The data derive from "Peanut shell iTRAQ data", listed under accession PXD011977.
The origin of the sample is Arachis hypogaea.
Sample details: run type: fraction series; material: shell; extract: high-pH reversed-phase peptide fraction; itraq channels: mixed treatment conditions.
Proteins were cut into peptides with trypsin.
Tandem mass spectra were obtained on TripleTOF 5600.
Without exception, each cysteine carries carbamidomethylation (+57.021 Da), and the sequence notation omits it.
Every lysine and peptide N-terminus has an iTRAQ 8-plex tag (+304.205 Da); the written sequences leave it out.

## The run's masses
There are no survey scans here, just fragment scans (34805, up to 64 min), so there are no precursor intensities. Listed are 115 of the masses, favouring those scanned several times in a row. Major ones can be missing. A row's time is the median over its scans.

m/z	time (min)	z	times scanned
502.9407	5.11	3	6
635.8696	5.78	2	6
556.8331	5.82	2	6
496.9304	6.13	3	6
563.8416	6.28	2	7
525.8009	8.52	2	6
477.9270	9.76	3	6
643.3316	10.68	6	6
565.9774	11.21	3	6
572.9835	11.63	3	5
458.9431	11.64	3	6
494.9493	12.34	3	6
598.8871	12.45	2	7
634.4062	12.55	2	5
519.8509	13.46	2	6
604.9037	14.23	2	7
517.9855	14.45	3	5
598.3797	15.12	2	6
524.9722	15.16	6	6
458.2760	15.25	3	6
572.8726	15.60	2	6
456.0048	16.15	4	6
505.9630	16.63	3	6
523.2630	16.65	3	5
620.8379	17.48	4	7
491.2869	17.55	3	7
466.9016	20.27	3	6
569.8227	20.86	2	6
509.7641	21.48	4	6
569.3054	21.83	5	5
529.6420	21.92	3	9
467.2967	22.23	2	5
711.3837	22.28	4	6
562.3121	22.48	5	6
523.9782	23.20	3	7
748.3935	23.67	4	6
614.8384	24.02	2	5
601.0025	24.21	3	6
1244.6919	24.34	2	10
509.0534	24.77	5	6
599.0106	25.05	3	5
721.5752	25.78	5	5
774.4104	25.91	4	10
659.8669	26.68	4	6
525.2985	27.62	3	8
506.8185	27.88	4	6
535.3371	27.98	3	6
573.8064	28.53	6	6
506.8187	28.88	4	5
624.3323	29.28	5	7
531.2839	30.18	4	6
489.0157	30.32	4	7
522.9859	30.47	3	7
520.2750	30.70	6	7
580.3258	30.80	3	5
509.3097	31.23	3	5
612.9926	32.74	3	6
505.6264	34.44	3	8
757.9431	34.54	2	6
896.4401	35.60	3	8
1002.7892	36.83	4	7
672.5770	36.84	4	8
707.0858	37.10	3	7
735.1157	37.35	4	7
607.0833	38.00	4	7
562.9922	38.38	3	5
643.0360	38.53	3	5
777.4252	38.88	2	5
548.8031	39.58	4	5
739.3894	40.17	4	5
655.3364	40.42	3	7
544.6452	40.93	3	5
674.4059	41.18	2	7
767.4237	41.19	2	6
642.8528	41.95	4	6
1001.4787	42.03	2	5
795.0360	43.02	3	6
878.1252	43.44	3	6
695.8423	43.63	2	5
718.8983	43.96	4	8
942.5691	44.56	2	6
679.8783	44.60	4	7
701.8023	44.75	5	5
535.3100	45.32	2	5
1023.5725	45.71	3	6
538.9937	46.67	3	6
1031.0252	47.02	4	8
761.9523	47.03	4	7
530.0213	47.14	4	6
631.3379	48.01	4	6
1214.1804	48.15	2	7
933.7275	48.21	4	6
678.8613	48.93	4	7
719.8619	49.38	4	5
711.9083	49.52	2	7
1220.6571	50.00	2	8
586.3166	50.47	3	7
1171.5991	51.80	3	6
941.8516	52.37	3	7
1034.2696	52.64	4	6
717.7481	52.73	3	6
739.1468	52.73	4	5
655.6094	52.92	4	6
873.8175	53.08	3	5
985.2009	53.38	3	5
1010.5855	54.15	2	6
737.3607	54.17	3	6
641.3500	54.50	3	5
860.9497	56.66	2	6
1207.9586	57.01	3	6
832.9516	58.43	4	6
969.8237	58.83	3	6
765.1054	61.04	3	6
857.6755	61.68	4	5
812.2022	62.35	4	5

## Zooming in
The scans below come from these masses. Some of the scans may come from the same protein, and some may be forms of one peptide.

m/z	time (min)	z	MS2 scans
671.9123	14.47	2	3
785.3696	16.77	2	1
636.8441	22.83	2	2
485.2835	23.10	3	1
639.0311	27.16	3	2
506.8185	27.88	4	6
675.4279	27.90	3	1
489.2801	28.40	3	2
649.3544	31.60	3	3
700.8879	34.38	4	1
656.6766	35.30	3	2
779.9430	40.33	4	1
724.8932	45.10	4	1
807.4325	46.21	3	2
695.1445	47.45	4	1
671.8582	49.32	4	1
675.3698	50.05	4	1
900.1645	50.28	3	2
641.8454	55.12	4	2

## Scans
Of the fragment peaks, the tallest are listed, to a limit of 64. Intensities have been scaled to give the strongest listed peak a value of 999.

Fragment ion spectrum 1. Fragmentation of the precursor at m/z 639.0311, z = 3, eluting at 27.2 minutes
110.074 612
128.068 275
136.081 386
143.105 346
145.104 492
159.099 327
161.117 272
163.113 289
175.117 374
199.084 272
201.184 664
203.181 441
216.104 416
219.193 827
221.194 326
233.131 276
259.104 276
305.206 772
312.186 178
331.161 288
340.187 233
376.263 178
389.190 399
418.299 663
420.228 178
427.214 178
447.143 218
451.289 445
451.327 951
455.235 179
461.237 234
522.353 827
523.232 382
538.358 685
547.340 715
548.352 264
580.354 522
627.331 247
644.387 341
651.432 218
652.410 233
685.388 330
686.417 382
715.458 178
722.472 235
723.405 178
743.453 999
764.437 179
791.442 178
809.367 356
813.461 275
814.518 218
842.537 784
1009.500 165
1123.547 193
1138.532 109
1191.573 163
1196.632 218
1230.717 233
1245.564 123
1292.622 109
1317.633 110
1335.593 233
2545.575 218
Call: IEPVVPYQYAK
Confidence in the match: almost certain
Other contenders: n/a
Explained peaks: b1 at 418.299 | y1 at 451.327 | y2 at 522.353 | b2 at 547.340 | b3 at 644.387 | b4 at 743.453 | b5 at 842.537 | b8 at 1230.717

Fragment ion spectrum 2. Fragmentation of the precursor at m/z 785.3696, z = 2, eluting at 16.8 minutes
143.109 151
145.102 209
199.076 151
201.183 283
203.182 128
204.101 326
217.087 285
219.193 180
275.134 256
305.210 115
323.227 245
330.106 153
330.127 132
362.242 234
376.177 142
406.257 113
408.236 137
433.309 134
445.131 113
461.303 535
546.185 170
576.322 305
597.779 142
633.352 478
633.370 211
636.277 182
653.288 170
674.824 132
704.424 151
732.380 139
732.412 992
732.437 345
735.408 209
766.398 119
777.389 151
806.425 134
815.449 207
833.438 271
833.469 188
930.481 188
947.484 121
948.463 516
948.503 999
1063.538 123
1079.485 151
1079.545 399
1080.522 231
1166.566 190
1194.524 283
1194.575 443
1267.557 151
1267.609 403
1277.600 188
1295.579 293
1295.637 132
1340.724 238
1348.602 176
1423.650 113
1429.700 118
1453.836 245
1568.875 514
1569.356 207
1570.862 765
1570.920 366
Call: GVDGVTDMDTAGGA
Confidence in the match: almost certain
Other contenders: n/a
Explained peaks: y3 at 204.101 | y4 at 275.134 | y5 at 376.177 | a2 at 433.309 | b2 at 461.303 | b3 at 576.322 | b4 at 633.352 | a5 at 704.424 | b5 at 732.412 | b6-H2O at 815.449 | b6 at 833.469 | b7-H2O at 930.481 | b7 at 948.503 | b8 at 1079.545 | a9 at 1166.566 | b9 at 1194.575 | b10-H2O at 1277.600 | b12 at 1423.650

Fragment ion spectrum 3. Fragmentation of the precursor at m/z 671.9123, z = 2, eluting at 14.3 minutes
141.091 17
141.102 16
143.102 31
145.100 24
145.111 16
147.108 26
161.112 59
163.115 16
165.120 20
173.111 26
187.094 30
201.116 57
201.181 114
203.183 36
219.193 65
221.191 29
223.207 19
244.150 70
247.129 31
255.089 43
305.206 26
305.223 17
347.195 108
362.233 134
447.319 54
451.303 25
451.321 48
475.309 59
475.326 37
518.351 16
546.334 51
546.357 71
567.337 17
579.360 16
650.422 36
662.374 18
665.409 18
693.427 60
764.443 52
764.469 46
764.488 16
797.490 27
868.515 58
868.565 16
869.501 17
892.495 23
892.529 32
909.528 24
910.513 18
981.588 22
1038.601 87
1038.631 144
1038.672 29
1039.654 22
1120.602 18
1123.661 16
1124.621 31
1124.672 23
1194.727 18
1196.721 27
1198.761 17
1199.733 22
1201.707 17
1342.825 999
Call: GIAFAQK
Confidence in the match: about even
Other contenders: GLAFAQK (about even)
Explained peaks, taking the likeliest candidate: b1 at 362.233 | a2 at 447.319 | y1 at 451.321 | b2 at 475.326 | a3 at 518.351 | b3 at 546.357 | y3 at 650.422 | b4 at 693.427 | b5 at 764.469 | y4 at 797.490 | y5 at 868.515 | b6 at 892.529 | y6 at 981.588

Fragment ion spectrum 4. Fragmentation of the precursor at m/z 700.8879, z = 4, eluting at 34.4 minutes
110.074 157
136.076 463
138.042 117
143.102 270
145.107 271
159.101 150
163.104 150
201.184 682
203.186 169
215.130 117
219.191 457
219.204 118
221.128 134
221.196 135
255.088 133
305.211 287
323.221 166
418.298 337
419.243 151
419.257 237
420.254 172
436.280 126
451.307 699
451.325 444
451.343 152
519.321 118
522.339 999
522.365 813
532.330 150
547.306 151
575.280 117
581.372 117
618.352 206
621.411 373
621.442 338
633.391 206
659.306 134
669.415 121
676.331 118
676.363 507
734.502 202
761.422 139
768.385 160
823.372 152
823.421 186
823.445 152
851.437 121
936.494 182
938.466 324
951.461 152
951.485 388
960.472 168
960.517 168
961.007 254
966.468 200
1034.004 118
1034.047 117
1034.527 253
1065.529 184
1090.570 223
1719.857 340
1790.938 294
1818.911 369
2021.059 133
Call: NQEFIEANREPSVTFLVAK
Confidence in the match: almost certain
Other contenders: n/a
Explained peaks: whole tag at 305.211 | b1 at 419.257 | y1 at 451.325 | a2 at 519.321 | y2 at 522.365 | b2 at 547.306 | y9++ at 633.391 | b3 at 676.363 | y4 at 734.502 | b10++ at 768.385 | b4 at 823.421 | b12-H2O++ at 851.437 | b5 at 936.494 | b14-H2O++ at 951.485 | b16++ at 1090.570 | b12 at 1719.857 | a13 at 1790.938 | b13 at 1818.911

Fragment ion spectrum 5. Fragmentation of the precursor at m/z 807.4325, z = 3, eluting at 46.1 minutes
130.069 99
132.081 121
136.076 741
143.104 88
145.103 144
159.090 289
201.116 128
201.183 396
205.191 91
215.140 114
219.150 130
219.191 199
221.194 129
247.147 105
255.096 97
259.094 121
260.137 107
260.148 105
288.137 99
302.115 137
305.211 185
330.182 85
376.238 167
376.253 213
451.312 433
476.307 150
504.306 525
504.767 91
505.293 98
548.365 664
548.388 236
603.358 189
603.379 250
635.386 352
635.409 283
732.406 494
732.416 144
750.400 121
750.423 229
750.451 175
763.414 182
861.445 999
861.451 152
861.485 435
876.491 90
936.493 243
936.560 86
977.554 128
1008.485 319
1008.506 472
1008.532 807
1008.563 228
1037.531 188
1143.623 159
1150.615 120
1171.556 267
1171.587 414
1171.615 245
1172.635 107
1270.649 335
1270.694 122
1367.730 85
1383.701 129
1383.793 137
Call: AQVEEFYVITWDSPK
Confidence in the match: almost certain
Other contenders: n/a
Explained peaks: Imm-Y at 136.076 | Imm-W at 159.090 | whole tag at 305.211 | b1 at 376.253 | y1 at 451.312 | a2 at 476.307 | b2 at 504.306 | y2 at 548.365 | b3 at 603.379 | y3 at 635.409 | b4 at 732.416 | y4 at 750.423 | b5 at 861.451 | y5 at 936.493 | b6 at 1008.532 | y6 at 1037.531 | y7 at 1150.615 | b7 at 1171.587 | b8 at 1270.649

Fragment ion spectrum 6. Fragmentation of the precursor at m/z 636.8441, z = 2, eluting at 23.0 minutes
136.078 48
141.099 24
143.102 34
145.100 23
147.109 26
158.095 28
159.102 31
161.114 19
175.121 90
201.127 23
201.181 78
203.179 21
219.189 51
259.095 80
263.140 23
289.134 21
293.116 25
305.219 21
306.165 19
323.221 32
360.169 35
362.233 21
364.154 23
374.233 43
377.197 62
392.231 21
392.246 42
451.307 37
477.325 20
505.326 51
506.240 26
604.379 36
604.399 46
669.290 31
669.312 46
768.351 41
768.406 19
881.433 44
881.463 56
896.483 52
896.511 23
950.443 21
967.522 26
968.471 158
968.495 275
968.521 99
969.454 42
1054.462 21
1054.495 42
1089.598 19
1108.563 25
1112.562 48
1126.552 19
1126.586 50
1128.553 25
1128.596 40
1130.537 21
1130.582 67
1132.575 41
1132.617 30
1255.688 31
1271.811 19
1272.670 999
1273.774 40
Call: SIVYEAMR
Confidence in the match: almost certain
Other contenders: n/a
Explained peaks: Imm-Y at 136.078 | y1-NH3 at 158.095 | y1 at 175.121 | y2-NH3 at 289.134 | y2 at 306.165 | y3-NH3 at 360.169 | y3 at 377.197 | b1 at 392.246 | a2 at 477.325 | b2 at 505.326 | y4 at 506.240 | b3 at 604.399 | y5 at 669.312 | y7 at 881.463 | b5 at 896.511 | b6 at 967.522

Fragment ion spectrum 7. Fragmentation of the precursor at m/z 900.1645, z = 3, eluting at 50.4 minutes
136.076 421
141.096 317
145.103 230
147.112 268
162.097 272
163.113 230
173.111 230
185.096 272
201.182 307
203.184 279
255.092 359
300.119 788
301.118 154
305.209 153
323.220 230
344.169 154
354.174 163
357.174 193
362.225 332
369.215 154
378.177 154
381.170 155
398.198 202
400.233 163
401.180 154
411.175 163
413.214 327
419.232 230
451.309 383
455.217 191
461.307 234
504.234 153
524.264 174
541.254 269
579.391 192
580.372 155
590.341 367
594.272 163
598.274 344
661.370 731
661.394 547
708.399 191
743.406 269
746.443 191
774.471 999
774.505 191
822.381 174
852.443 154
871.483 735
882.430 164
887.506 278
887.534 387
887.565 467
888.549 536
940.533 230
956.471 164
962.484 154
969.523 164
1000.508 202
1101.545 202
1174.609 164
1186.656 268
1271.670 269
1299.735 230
Call: GVEALIPSDLQGLTEYEQK
Confidence in the match: almost certain
Other contenders: n/a
Explained peaks: Imm-Y at 136.076 | int(PSD) at 300.119 | whole tag at 305.209 | int(DLQ) at 357.174 | b2 at 461.307 | b3 at 590.341 | b4 at 661.394 | b5 at 774.471 | y4 at 871.483 | b6 at 887.565 | y5 at 1000.508 | b9 at 1186.656 | y8 at 1271.670 | b10 at 1299.735

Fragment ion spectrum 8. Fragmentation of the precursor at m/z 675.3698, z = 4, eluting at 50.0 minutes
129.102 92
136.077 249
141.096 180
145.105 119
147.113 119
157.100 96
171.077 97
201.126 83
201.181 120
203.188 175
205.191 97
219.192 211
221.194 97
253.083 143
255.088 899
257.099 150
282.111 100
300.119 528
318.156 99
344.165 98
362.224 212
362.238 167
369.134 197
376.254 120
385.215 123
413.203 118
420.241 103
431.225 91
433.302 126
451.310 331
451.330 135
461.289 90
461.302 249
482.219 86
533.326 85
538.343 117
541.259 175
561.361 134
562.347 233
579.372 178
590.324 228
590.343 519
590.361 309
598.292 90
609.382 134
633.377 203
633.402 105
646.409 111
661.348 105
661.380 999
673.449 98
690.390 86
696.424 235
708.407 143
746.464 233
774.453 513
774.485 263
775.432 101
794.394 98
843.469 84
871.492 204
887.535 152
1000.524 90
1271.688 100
The same neutral mass as scan 7, at another charge and at about the same time. Shared peaks include that scan's b2, b3, b4, b5, y4, y5 and y8.
Call: GVEALIPSDLQGLTEYEQK
Confidence in the match: almost certain
Other contenders: n/a
Explained peaks: Imm-Y at 136.077 | int(PSD) at 300.119 | b1 at 362.238 | int(IPSD) at 413.203 | a2 at 433.302 | y1 at 451.310 | b2 at 461.302 | int(PSDLQ) at 541.259 | y2-H2O at 561.361 | a3 at 562.347 | y2 at 579.372 | b3 at 590.343 | b4 at 661.380 | y3 at 708.407 | a5 at 746.464 | b5 at 774.453 | y4 at 871.492 | b6 at 887.535 | y5 at 1000.524 | y8 at 1271.688

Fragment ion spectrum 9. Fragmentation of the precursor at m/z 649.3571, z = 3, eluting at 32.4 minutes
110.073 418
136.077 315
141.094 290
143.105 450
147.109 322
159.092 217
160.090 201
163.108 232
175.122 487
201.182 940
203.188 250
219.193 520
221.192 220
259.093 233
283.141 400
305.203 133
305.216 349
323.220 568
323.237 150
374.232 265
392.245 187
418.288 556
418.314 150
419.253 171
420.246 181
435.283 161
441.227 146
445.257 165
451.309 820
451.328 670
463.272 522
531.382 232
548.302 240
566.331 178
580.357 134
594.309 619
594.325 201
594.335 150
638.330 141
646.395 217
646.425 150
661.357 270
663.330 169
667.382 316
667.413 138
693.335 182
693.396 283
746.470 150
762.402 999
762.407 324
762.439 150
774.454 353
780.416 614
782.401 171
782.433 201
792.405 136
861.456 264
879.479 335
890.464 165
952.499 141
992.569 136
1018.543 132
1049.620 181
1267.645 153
Call: ILDQPGQQTIMLER
Confidence in the match: highly likely
Other contenders: n/a
Explained peaks: y1 at 175.122 | b1 at 418.288 | b2 at 531.382 | b3 at 646.395 | y5 at 661.357 | y6 at 762.407 | b4 at 774.454 | y7 at 890.464 | y8 at 1018.543

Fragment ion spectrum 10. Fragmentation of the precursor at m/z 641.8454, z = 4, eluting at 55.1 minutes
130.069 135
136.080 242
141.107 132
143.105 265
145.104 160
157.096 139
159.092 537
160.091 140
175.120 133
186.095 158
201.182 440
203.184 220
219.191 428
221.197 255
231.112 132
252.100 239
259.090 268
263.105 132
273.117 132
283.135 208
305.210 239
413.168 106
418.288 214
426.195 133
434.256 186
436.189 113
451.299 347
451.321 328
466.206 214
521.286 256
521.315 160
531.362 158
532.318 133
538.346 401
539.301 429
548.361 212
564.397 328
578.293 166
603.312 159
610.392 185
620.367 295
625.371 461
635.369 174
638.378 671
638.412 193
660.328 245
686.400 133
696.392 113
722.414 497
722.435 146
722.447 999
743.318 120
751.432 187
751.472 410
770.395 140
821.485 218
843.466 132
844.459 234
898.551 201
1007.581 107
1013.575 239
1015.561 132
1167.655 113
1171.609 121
Call: FSVIFDTGSAN(+0.98)LWVPSSK
Confidence in the match: about even
Other contenders: FSVIFDTGSANLWVPSSK as its M+1 isotope (about even)
Explained peaks, taking the likeliest candidate: Imm-W at 159.092 | whole tag at 305.210 | y1 at 451.321 | y2-NH3 at 521.315 | y2 at 538.346 | a3 at 610.392 | b3-H2O at 620.367 | y3 at 625.371 | b3 at 638.378 | y4 at 722.435 | b4 at 751.472 | b5 at 898.551 | y6 at 1007.581 | b6 at 1013.575 | b8 at 1171.609

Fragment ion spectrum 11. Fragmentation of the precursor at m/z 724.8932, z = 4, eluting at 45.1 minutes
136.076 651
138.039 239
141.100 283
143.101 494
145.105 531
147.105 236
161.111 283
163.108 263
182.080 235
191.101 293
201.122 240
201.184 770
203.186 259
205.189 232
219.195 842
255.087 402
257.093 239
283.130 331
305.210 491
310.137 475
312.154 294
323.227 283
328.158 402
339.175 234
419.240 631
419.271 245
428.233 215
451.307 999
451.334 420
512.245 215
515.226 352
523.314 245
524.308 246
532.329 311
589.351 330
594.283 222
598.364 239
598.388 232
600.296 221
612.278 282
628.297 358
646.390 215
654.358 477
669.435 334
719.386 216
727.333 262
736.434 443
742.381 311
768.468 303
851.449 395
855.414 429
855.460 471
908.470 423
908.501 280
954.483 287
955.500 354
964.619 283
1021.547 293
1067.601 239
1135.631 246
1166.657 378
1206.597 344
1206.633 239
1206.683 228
Call: NIGFDGLNAPETVANDPVVAFK
Confidence in the match: highly likely
Other contenders: n/a
Explained peaks: whole tag at 305.210 | y1 at 451.307 | b2 at 532.329 | b3 at 589.351 | y2 at 598.388 | y3 at 669.435 | b4-NH3 at 719.386 | b4 at 736.434 | b5 at 851.449 | b6 at 908.470 | y6 at 964.619 | b7 at 1021.547 | b9 at 1206.633

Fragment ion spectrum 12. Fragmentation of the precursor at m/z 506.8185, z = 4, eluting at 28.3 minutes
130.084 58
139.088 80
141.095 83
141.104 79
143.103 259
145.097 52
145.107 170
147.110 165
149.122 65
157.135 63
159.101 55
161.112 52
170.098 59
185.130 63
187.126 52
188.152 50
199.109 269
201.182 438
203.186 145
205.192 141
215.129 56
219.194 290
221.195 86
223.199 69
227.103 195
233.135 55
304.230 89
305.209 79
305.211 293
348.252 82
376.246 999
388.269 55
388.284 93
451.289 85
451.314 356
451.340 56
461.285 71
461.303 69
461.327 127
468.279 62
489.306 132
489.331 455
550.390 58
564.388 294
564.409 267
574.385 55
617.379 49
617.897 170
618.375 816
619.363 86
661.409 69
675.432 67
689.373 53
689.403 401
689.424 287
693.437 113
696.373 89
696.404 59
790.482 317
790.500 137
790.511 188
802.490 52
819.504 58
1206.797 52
Call: ALEALKPELK
Confidence in the match: almost certain
Other contenders: n/a
Explained peaks: whole tag at 305.211 | a1 at 348.252 | b1 at 376.246 | y1 at 451.314 | a2 at 461.327 | b2 at 489.331 | y2 at 564.409 | b6++ at 617.897 | b3 at 618.375 | y3-H2O at 675.432 | b4 at 689.424 | y3 at 693.437 | y4 at 790.500 | b5 at 802.490

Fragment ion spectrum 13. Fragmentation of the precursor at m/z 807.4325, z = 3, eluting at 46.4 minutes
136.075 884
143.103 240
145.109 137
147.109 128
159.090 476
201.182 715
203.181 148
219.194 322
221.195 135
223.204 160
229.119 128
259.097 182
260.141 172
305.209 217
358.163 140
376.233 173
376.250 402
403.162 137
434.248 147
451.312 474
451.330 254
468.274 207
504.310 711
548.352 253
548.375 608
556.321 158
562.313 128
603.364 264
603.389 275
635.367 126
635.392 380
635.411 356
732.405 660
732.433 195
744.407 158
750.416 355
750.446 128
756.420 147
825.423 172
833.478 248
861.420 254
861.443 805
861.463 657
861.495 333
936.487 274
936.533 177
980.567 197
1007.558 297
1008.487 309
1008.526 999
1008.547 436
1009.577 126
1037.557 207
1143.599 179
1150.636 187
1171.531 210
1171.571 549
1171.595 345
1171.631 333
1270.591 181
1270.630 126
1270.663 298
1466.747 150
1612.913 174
The same precursor as scan 5 and at about the same time. The peaks in common include scan 5's b6, b7, b8, y1, y2, y3, y4 and y7.
Call: AQVEEFYVITWDSPK
Confidence in the match: almost certain
Other contenders: n/a
Explained peaks: Imm-Y at 136.075 | Imm-W at 159.090 | int(VEE) at 358.163 | b1 at 376.250 | int(TWD) at 403.162 | y1 at 451.312 | b2 at 504.310 | y2 at 548.375 | y3 at 635.411 | b4 at 732.433 | y4 at 750.416 | b5 at 861.463 | b6 at 1008.526 | y6 at 1037.557 | a7 at 1143.599 | y7 at 1150.636 | b7 at 1171.595 | b8 at 1270.663

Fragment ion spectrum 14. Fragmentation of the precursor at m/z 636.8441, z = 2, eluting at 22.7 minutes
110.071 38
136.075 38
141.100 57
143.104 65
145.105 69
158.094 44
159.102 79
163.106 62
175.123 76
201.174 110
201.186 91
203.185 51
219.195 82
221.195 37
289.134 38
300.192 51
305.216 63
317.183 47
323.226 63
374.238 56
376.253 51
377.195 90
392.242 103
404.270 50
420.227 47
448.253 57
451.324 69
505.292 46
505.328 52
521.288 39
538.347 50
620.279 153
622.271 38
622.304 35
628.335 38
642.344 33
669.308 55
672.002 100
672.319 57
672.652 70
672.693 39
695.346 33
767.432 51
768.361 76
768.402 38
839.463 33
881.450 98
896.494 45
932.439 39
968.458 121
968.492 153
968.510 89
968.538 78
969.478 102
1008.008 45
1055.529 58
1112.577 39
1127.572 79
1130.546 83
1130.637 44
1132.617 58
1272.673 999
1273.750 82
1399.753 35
Same precursor as scan 6 and at about the same time. The peaks in common include scan 6's b1, b2, b5, y3, y5 and y7.
Call: SIVYEAMR
Confidence in the match: highly likely
Other contenders: n/a
Explained peaks: Imm-Y at 136.075 | y1-NH3 at 158.094 | y2-NH3 at 289.134 | y3 at 377.195 | b1 at 392.242 | b2 at 505.328 | prec-NH3++ at 628.335 | y5 at 669.308 | y6 at 768.361 | y7 at 881.450 | b5 at 896.494

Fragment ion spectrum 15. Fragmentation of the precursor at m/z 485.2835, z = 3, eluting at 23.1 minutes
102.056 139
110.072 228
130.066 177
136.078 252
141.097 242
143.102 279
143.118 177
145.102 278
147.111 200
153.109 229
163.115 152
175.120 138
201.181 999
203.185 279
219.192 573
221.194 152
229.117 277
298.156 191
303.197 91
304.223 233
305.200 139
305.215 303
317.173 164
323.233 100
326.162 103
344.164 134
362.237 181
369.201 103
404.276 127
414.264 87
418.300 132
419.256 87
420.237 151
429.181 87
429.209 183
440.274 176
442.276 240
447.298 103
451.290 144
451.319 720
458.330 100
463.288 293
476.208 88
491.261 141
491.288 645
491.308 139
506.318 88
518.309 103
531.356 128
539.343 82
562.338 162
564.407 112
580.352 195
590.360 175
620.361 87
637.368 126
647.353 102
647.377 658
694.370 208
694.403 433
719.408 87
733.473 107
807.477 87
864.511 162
Call: WVGLGGEK
Confidence in the match: highly likely
Other contenders: n/a
Explained peaks: y1 at 451.319 | a1 at 463.288 | b1 at 491.288 | y2 at 580.352 | b2 at 590.360 | y3-NH3 at 620.361 | b3 at 647.377 | y4 at 694.403 | y5 at 807.477 | y6 at 864.511

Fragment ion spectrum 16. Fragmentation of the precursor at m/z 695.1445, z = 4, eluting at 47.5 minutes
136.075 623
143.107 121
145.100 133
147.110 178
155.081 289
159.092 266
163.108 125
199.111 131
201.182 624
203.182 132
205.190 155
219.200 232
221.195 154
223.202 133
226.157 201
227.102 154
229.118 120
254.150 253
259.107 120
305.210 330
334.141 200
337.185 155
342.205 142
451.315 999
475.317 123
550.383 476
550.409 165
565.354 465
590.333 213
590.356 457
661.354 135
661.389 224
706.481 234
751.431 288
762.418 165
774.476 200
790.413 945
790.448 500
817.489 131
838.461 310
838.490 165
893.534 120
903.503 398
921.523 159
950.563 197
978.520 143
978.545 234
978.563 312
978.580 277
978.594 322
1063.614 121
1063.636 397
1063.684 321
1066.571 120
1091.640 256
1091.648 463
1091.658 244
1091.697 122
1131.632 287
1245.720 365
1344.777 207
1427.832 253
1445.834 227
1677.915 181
Call: RAELFGIPGVTYSFTQGVVK
Confidence in the match: almost certain
Other contenders: n/a
Explained peaks: Imm-Y at 136.075 | int(PGV) at 254.150 | whole tag at 305.210 | y1 at 451.315 | y2 at 550.383 | b3 at 661.389 | y4 at 706.481 | b4 at 774.476 | a6 at 950.563 | b6 at 978.563 | b7 at 1091.648 | b9 at 1245.720 | b10 at 1344.777 | b11-H2O at 1427.832 | b11 at 1445.834 | b13-H2O at 1677.915

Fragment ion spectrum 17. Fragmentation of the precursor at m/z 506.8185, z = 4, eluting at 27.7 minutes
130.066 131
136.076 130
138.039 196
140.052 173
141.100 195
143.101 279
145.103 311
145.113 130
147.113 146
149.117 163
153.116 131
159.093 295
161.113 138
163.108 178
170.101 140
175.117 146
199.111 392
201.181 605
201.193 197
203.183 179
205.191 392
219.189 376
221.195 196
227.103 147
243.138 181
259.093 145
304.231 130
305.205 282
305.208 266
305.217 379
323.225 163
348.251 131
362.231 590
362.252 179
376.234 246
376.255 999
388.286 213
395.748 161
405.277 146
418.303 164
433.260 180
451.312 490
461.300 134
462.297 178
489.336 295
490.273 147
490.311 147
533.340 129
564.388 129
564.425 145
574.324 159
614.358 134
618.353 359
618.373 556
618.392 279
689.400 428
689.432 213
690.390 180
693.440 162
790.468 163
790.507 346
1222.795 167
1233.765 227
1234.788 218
Same precursor as scan 12. Recurring here: that scan's b1, b2, b3, y1, y3 and y4.
Call: ALEALKPELK
Confidence in the match: almost certain
Other contenders: n/a
Explained peaks: whole tag at 305.208 | a1 at 348.251 | b1 at 376.255 | y4++ at 395.748 | y1 at 451.312 | b2 at 489.336 | y2 at 564.388 | b3 at 618.373 | b4 at 689.400 | y3 at 693.440 | y4 at 790.507 | y5 at 1222.795 | b6 at 1234.788

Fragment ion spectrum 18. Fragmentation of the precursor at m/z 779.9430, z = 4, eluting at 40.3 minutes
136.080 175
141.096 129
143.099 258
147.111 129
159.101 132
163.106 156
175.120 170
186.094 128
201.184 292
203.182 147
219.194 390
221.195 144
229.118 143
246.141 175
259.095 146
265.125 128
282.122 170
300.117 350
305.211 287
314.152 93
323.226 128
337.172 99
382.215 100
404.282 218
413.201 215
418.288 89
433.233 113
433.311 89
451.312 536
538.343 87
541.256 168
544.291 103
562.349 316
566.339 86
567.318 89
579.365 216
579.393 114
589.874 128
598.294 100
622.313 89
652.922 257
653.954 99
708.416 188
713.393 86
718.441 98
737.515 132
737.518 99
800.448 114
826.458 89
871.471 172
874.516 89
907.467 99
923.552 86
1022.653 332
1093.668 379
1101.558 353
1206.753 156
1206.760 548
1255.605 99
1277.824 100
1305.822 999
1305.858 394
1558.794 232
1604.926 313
Call: KGVEALVPSDLQGLTEYEQK
Confidence in the match: almost certain
Other contenders: n/a
Explained peaks: int(PSD) at 300.117 | whole tag at 305.211 | int(PSDL) at 413.201 | y1 at 451.312 | b5-H2O++ at 538.343 | int(PSDLQ) at 541.256 | y2-NH3 at 562.349 | y2 at 579.365 | y3 at 708.416 | b1 at 737.515 | y4 at 871.471 | b12++ at 923.552 | b4 at 1022.653 | b5 at 1093.668 | y6 at 1101.558 | b6 at 1206.760 | a7 at 1277.824 | b7 at 1305.822 | b10 at 1604.926

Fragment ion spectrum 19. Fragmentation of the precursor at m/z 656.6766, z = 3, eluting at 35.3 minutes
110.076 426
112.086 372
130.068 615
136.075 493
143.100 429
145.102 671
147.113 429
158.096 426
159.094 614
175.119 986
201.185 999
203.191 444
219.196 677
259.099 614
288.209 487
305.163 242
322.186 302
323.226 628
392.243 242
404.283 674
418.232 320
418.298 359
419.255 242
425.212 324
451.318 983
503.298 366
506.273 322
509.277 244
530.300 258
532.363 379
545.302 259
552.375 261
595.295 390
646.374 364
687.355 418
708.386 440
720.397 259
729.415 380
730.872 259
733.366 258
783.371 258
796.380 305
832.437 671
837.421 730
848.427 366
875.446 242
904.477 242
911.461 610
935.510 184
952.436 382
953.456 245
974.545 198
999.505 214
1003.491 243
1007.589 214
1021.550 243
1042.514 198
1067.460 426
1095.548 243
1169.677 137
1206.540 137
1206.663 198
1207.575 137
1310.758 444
Call: VQNVRDDELSWFR
Confidence in the match: almost certain
Other contenders: n/a
Explained peaks: Imm-R-NH3 at 112.086 | y1-NH3 at 158.096 | Imm-W at 159.094 | y1 at 175.119 | y2-NH3 at 305.163 | y2 at 322.186 | b1 at 404.283 | y4 at 595.295 | b3 at 646.374 | b9++ at 687.355 | y5 at 708.386 | b10++ at 730.872 | y6 at 837.421 | y7 at 952.436 | y8 at 1067.460 | y9-NH3 at 1206.540

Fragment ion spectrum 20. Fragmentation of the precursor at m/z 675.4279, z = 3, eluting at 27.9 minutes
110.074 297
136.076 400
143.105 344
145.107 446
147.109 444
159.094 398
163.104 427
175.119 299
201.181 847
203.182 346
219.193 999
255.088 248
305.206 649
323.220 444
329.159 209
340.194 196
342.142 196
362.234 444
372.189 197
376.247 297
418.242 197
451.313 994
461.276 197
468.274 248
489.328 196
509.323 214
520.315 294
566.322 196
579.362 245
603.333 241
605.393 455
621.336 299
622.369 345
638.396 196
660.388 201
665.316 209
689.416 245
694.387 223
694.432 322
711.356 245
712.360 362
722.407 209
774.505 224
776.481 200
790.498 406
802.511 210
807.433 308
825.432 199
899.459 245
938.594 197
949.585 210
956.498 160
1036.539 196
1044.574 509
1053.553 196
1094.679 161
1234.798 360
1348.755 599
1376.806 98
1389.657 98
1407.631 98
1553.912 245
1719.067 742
The same neutral mass as scan 12, in a different charge state and at about the same time. Recurring here: scan 12's b1, b2, b4, y1 and y4.
Call: ALEALKPELK
Confidence in the match: highly likely
Other contenders: n/a
Explained peaks: b1 at 376.247 | y1 at 451.313 | b2 at 489.328 | b4 at 689.416 | a5 at 774.505 | y4 at 790.498 | b5 at 802.511 | b6 at 1234.798

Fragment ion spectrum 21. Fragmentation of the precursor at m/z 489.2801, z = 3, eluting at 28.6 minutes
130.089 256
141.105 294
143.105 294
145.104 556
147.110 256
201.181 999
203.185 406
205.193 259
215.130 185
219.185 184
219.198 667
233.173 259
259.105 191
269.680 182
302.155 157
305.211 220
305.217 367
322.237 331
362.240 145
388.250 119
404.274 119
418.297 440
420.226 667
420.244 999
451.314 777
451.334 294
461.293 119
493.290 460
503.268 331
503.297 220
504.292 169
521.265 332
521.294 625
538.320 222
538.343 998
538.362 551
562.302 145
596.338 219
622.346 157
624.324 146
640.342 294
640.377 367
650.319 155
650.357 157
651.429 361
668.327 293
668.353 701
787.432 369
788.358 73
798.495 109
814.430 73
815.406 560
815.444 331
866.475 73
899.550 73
Call: DTFFLSK
Confidence in the match: highly likely
Other contenders: n/a
Explained peaks: y2++ at 269.680 | whole tag at 305.211 | b1 at 420.244 | y1 at 451.314 | a2 at 493.290 | b2-H2O at 503.268 | b2 at 521.294 | y2 at 538.343 | b3-H2O at 650.357 | y3 at 651.429 | b3 at 668.353 | y4 at 798.495 | b4 at 815.406

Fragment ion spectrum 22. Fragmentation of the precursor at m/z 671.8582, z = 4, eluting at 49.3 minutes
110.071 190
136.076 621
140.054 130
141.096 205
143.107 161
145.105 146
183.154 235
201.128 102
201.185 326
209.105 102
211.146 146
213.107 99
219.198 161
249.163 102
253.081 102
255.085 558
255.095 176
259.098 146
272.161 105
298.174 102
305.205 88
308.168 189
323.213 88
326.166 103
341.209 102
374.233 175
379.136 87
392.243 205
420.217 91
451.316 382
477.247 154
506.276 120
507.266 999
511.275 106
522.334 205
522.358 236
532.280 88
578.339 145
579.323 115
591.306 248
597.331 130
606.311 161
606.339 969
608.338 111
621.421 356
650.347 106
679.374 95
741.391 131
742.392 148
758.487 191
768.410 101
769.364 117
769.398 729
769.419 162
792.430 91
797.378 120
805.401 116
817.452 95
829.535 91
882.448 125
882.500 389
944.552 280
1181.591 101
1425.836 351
Call: SDVYIFDDPLSALDAHVAK
Confidence in the match: almost certain
Other contenders: n/a
Explained peaks: Imm-H at 110.071 | Imm-Y at 136.076 | int(AH) at 209.105 | int(PL) at 211.146 | int(LSA) at 272.161 | int(PLS) at 298.174 | b1 at 392.243 | y1 at 451.316 | b2 at 507.266 | y2 at 522.358 | a3 at 578.339 | b3 at 606.339 | y3 at 621.421 | y4 at 758.487 | b4 at 769.398 | y5 at 829.535 | b5 at 882.500 | y6 at 944.552 | y11 at 1425.836

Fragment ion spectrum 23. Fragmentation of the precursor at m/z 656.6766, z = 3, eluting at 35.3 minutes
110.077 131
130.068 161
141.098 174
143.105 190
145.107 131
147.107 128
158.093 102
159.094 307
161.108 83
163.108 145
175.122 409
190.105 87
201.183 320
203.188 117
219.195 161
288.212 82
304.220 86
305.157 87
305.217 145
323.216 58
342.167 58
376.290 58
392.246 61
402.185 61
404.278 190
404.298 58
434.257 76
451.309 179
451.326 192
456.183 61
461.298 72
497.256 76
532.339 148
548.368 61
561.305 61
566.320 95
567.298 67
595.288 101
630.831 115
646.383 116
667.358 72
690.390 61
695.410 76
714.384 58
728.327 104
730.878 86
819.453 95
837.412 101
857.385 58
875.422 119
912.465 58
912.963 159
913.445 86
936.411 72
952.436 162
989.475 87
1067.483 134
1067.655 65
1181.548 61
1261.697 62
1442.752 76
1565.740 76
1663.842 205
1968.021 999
Same precursor as scan 19 and at about the same time. The peaks in common include that scan's b1, b3, b10++, y1, y4, y6, y7 and y8.
Call: VQNVRDDELSWFR
Confidence in the match: almost certain
Other contenders: n/a
Explained peaks: y1-NH3 at 158.093 | Imm-W at 159.094 | y1 at 175.122 | y2-NH3 at 305.157 | a1 at 376.290 | b1 at 404.278 | b2 at 532.339 | y4 at 595.288 | b8++ at 630.831 | b3 at 646.383 | b10++ at 730.878 | y6 at 837.412 | y7 at 952.436 | y8 at 1067.483 | b10-H2O at 1442.752 | prec at 1968.021

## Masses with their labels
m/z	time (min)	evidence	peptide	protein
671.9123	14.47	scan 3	GIAFAQK (I or L uncertain)	malate dehydrogenase (A0A445AZS1)
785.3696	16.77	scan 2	GVDGVTDMDTAGGA	NEDD8-activating enzyme E1 catalytic subunit (A0A444ZCH9)
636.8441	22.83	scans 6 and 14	SIVYEAMR	Allene oxide synthase (A0A444XAV7)
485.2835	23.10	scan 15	WVGLGGEK	Allene oxide synthase (A0A444XAV7)
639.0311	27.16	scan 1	IEPVVPYQYAK	Allene oxide synthase (A0A444XAV7)
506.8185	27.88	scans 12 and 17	ALEALKPELK	malate dehydrogenase (A0A445AZS1)
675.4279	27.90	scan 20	ALEALKPELK	malate dehydrogenase (A0A445AZS1)
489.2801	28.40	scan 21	DTFFLSK	Allene oxide synthase (A0A444XAV7)
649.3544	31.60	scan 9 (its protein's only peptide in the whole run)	ILDQPGQQTIMLER	Mitochondrial glycoprotein (A0A444YD64) (rests on one peptide)
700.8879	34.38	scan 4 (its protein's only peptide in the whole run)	NQEFIEANREPSVTFLVAK	Aspartic proteinase (A0A445EL42) (rests on one peptide)
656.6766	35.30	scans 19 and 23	VQNVRDDELSWFR	ABC-type xenobiotic transporter (A0A445BCC1)
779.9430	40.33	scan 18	KGVEALVPSDLQGLTEYEQK	a variant or close relative of malate dehydrogenase (A0A445AZS1)
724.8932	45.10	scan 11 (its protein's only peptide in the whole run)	NIGFDGLNAPETVANDPVVAFK	chitinase (A0A445A8W4) (rests on one peptide)
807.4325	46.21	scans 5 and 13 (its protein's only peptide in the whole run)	AQVEEFYVITWDSPK	Photosystem I reaction center subunit II, chloroplastic (A0A444XGJ6) (rests on one peptide)
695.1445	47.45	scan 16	RAELFGIPGVTYSFTQGVVK	NEDD8-activating enzyme E1 catalytic subunit (A0A444ZCH9)
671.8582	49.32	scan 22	SDVYIFDDPLSALDAHVAK	ABC-type xenobiotic transporter (A0A445BCC1)
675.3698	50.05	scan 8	GVEALIPSDLQGLTEYEQK	malate dehydrogenase (A0A445AZS1)
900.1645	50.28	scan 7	GVEALIPSDLQGLTEYEQK	malate dehydrogenase (A0A445AZS1)
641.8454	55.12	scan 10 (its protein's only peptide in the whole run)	FSVIFDTGSAN(+0.98)LWVPSSK (uncertain)	Aspartic proteinase (A0A445EL42) (rests on one peptide)

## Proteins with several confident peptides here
- Scans 1, 6, 14, 15 and 21: 4 peptides of Allene oxide synthase (Ahy_B10g106448, A0A444XAV7). These scans cover residues 40-46, 299-306 and 338-356 of its 482 residues.
- Scans 2 and 16: 2 peptides of NEDD8-activating enzyme E1 catalytic subunit (Ahy_B04g069408, A0A444ZCH9). These scans cover residues 276-295 and 453-466 of its 466 residues.
- Scans 3, 7, 8, 12, 17, 18 and 20: 4 peptides of malate dehydrogenase (Ahy_B01g056877, A0A445AZS1) or of its close relatives.
- Scans 4 and 10: 2 peptides of Aspartic proteinase (Ahy_A01g000771, A0A445EL42). These scans cover residues 147-164 and 219-237 of its 556 residues.
- Scans 19, 22 and 23: 2 peptides of ABC-type xenobiotic transporter (Ahy_A10g051313, A0A445BCC1). These scans cover residues 511-523 and 765-783 of its 1624 residues.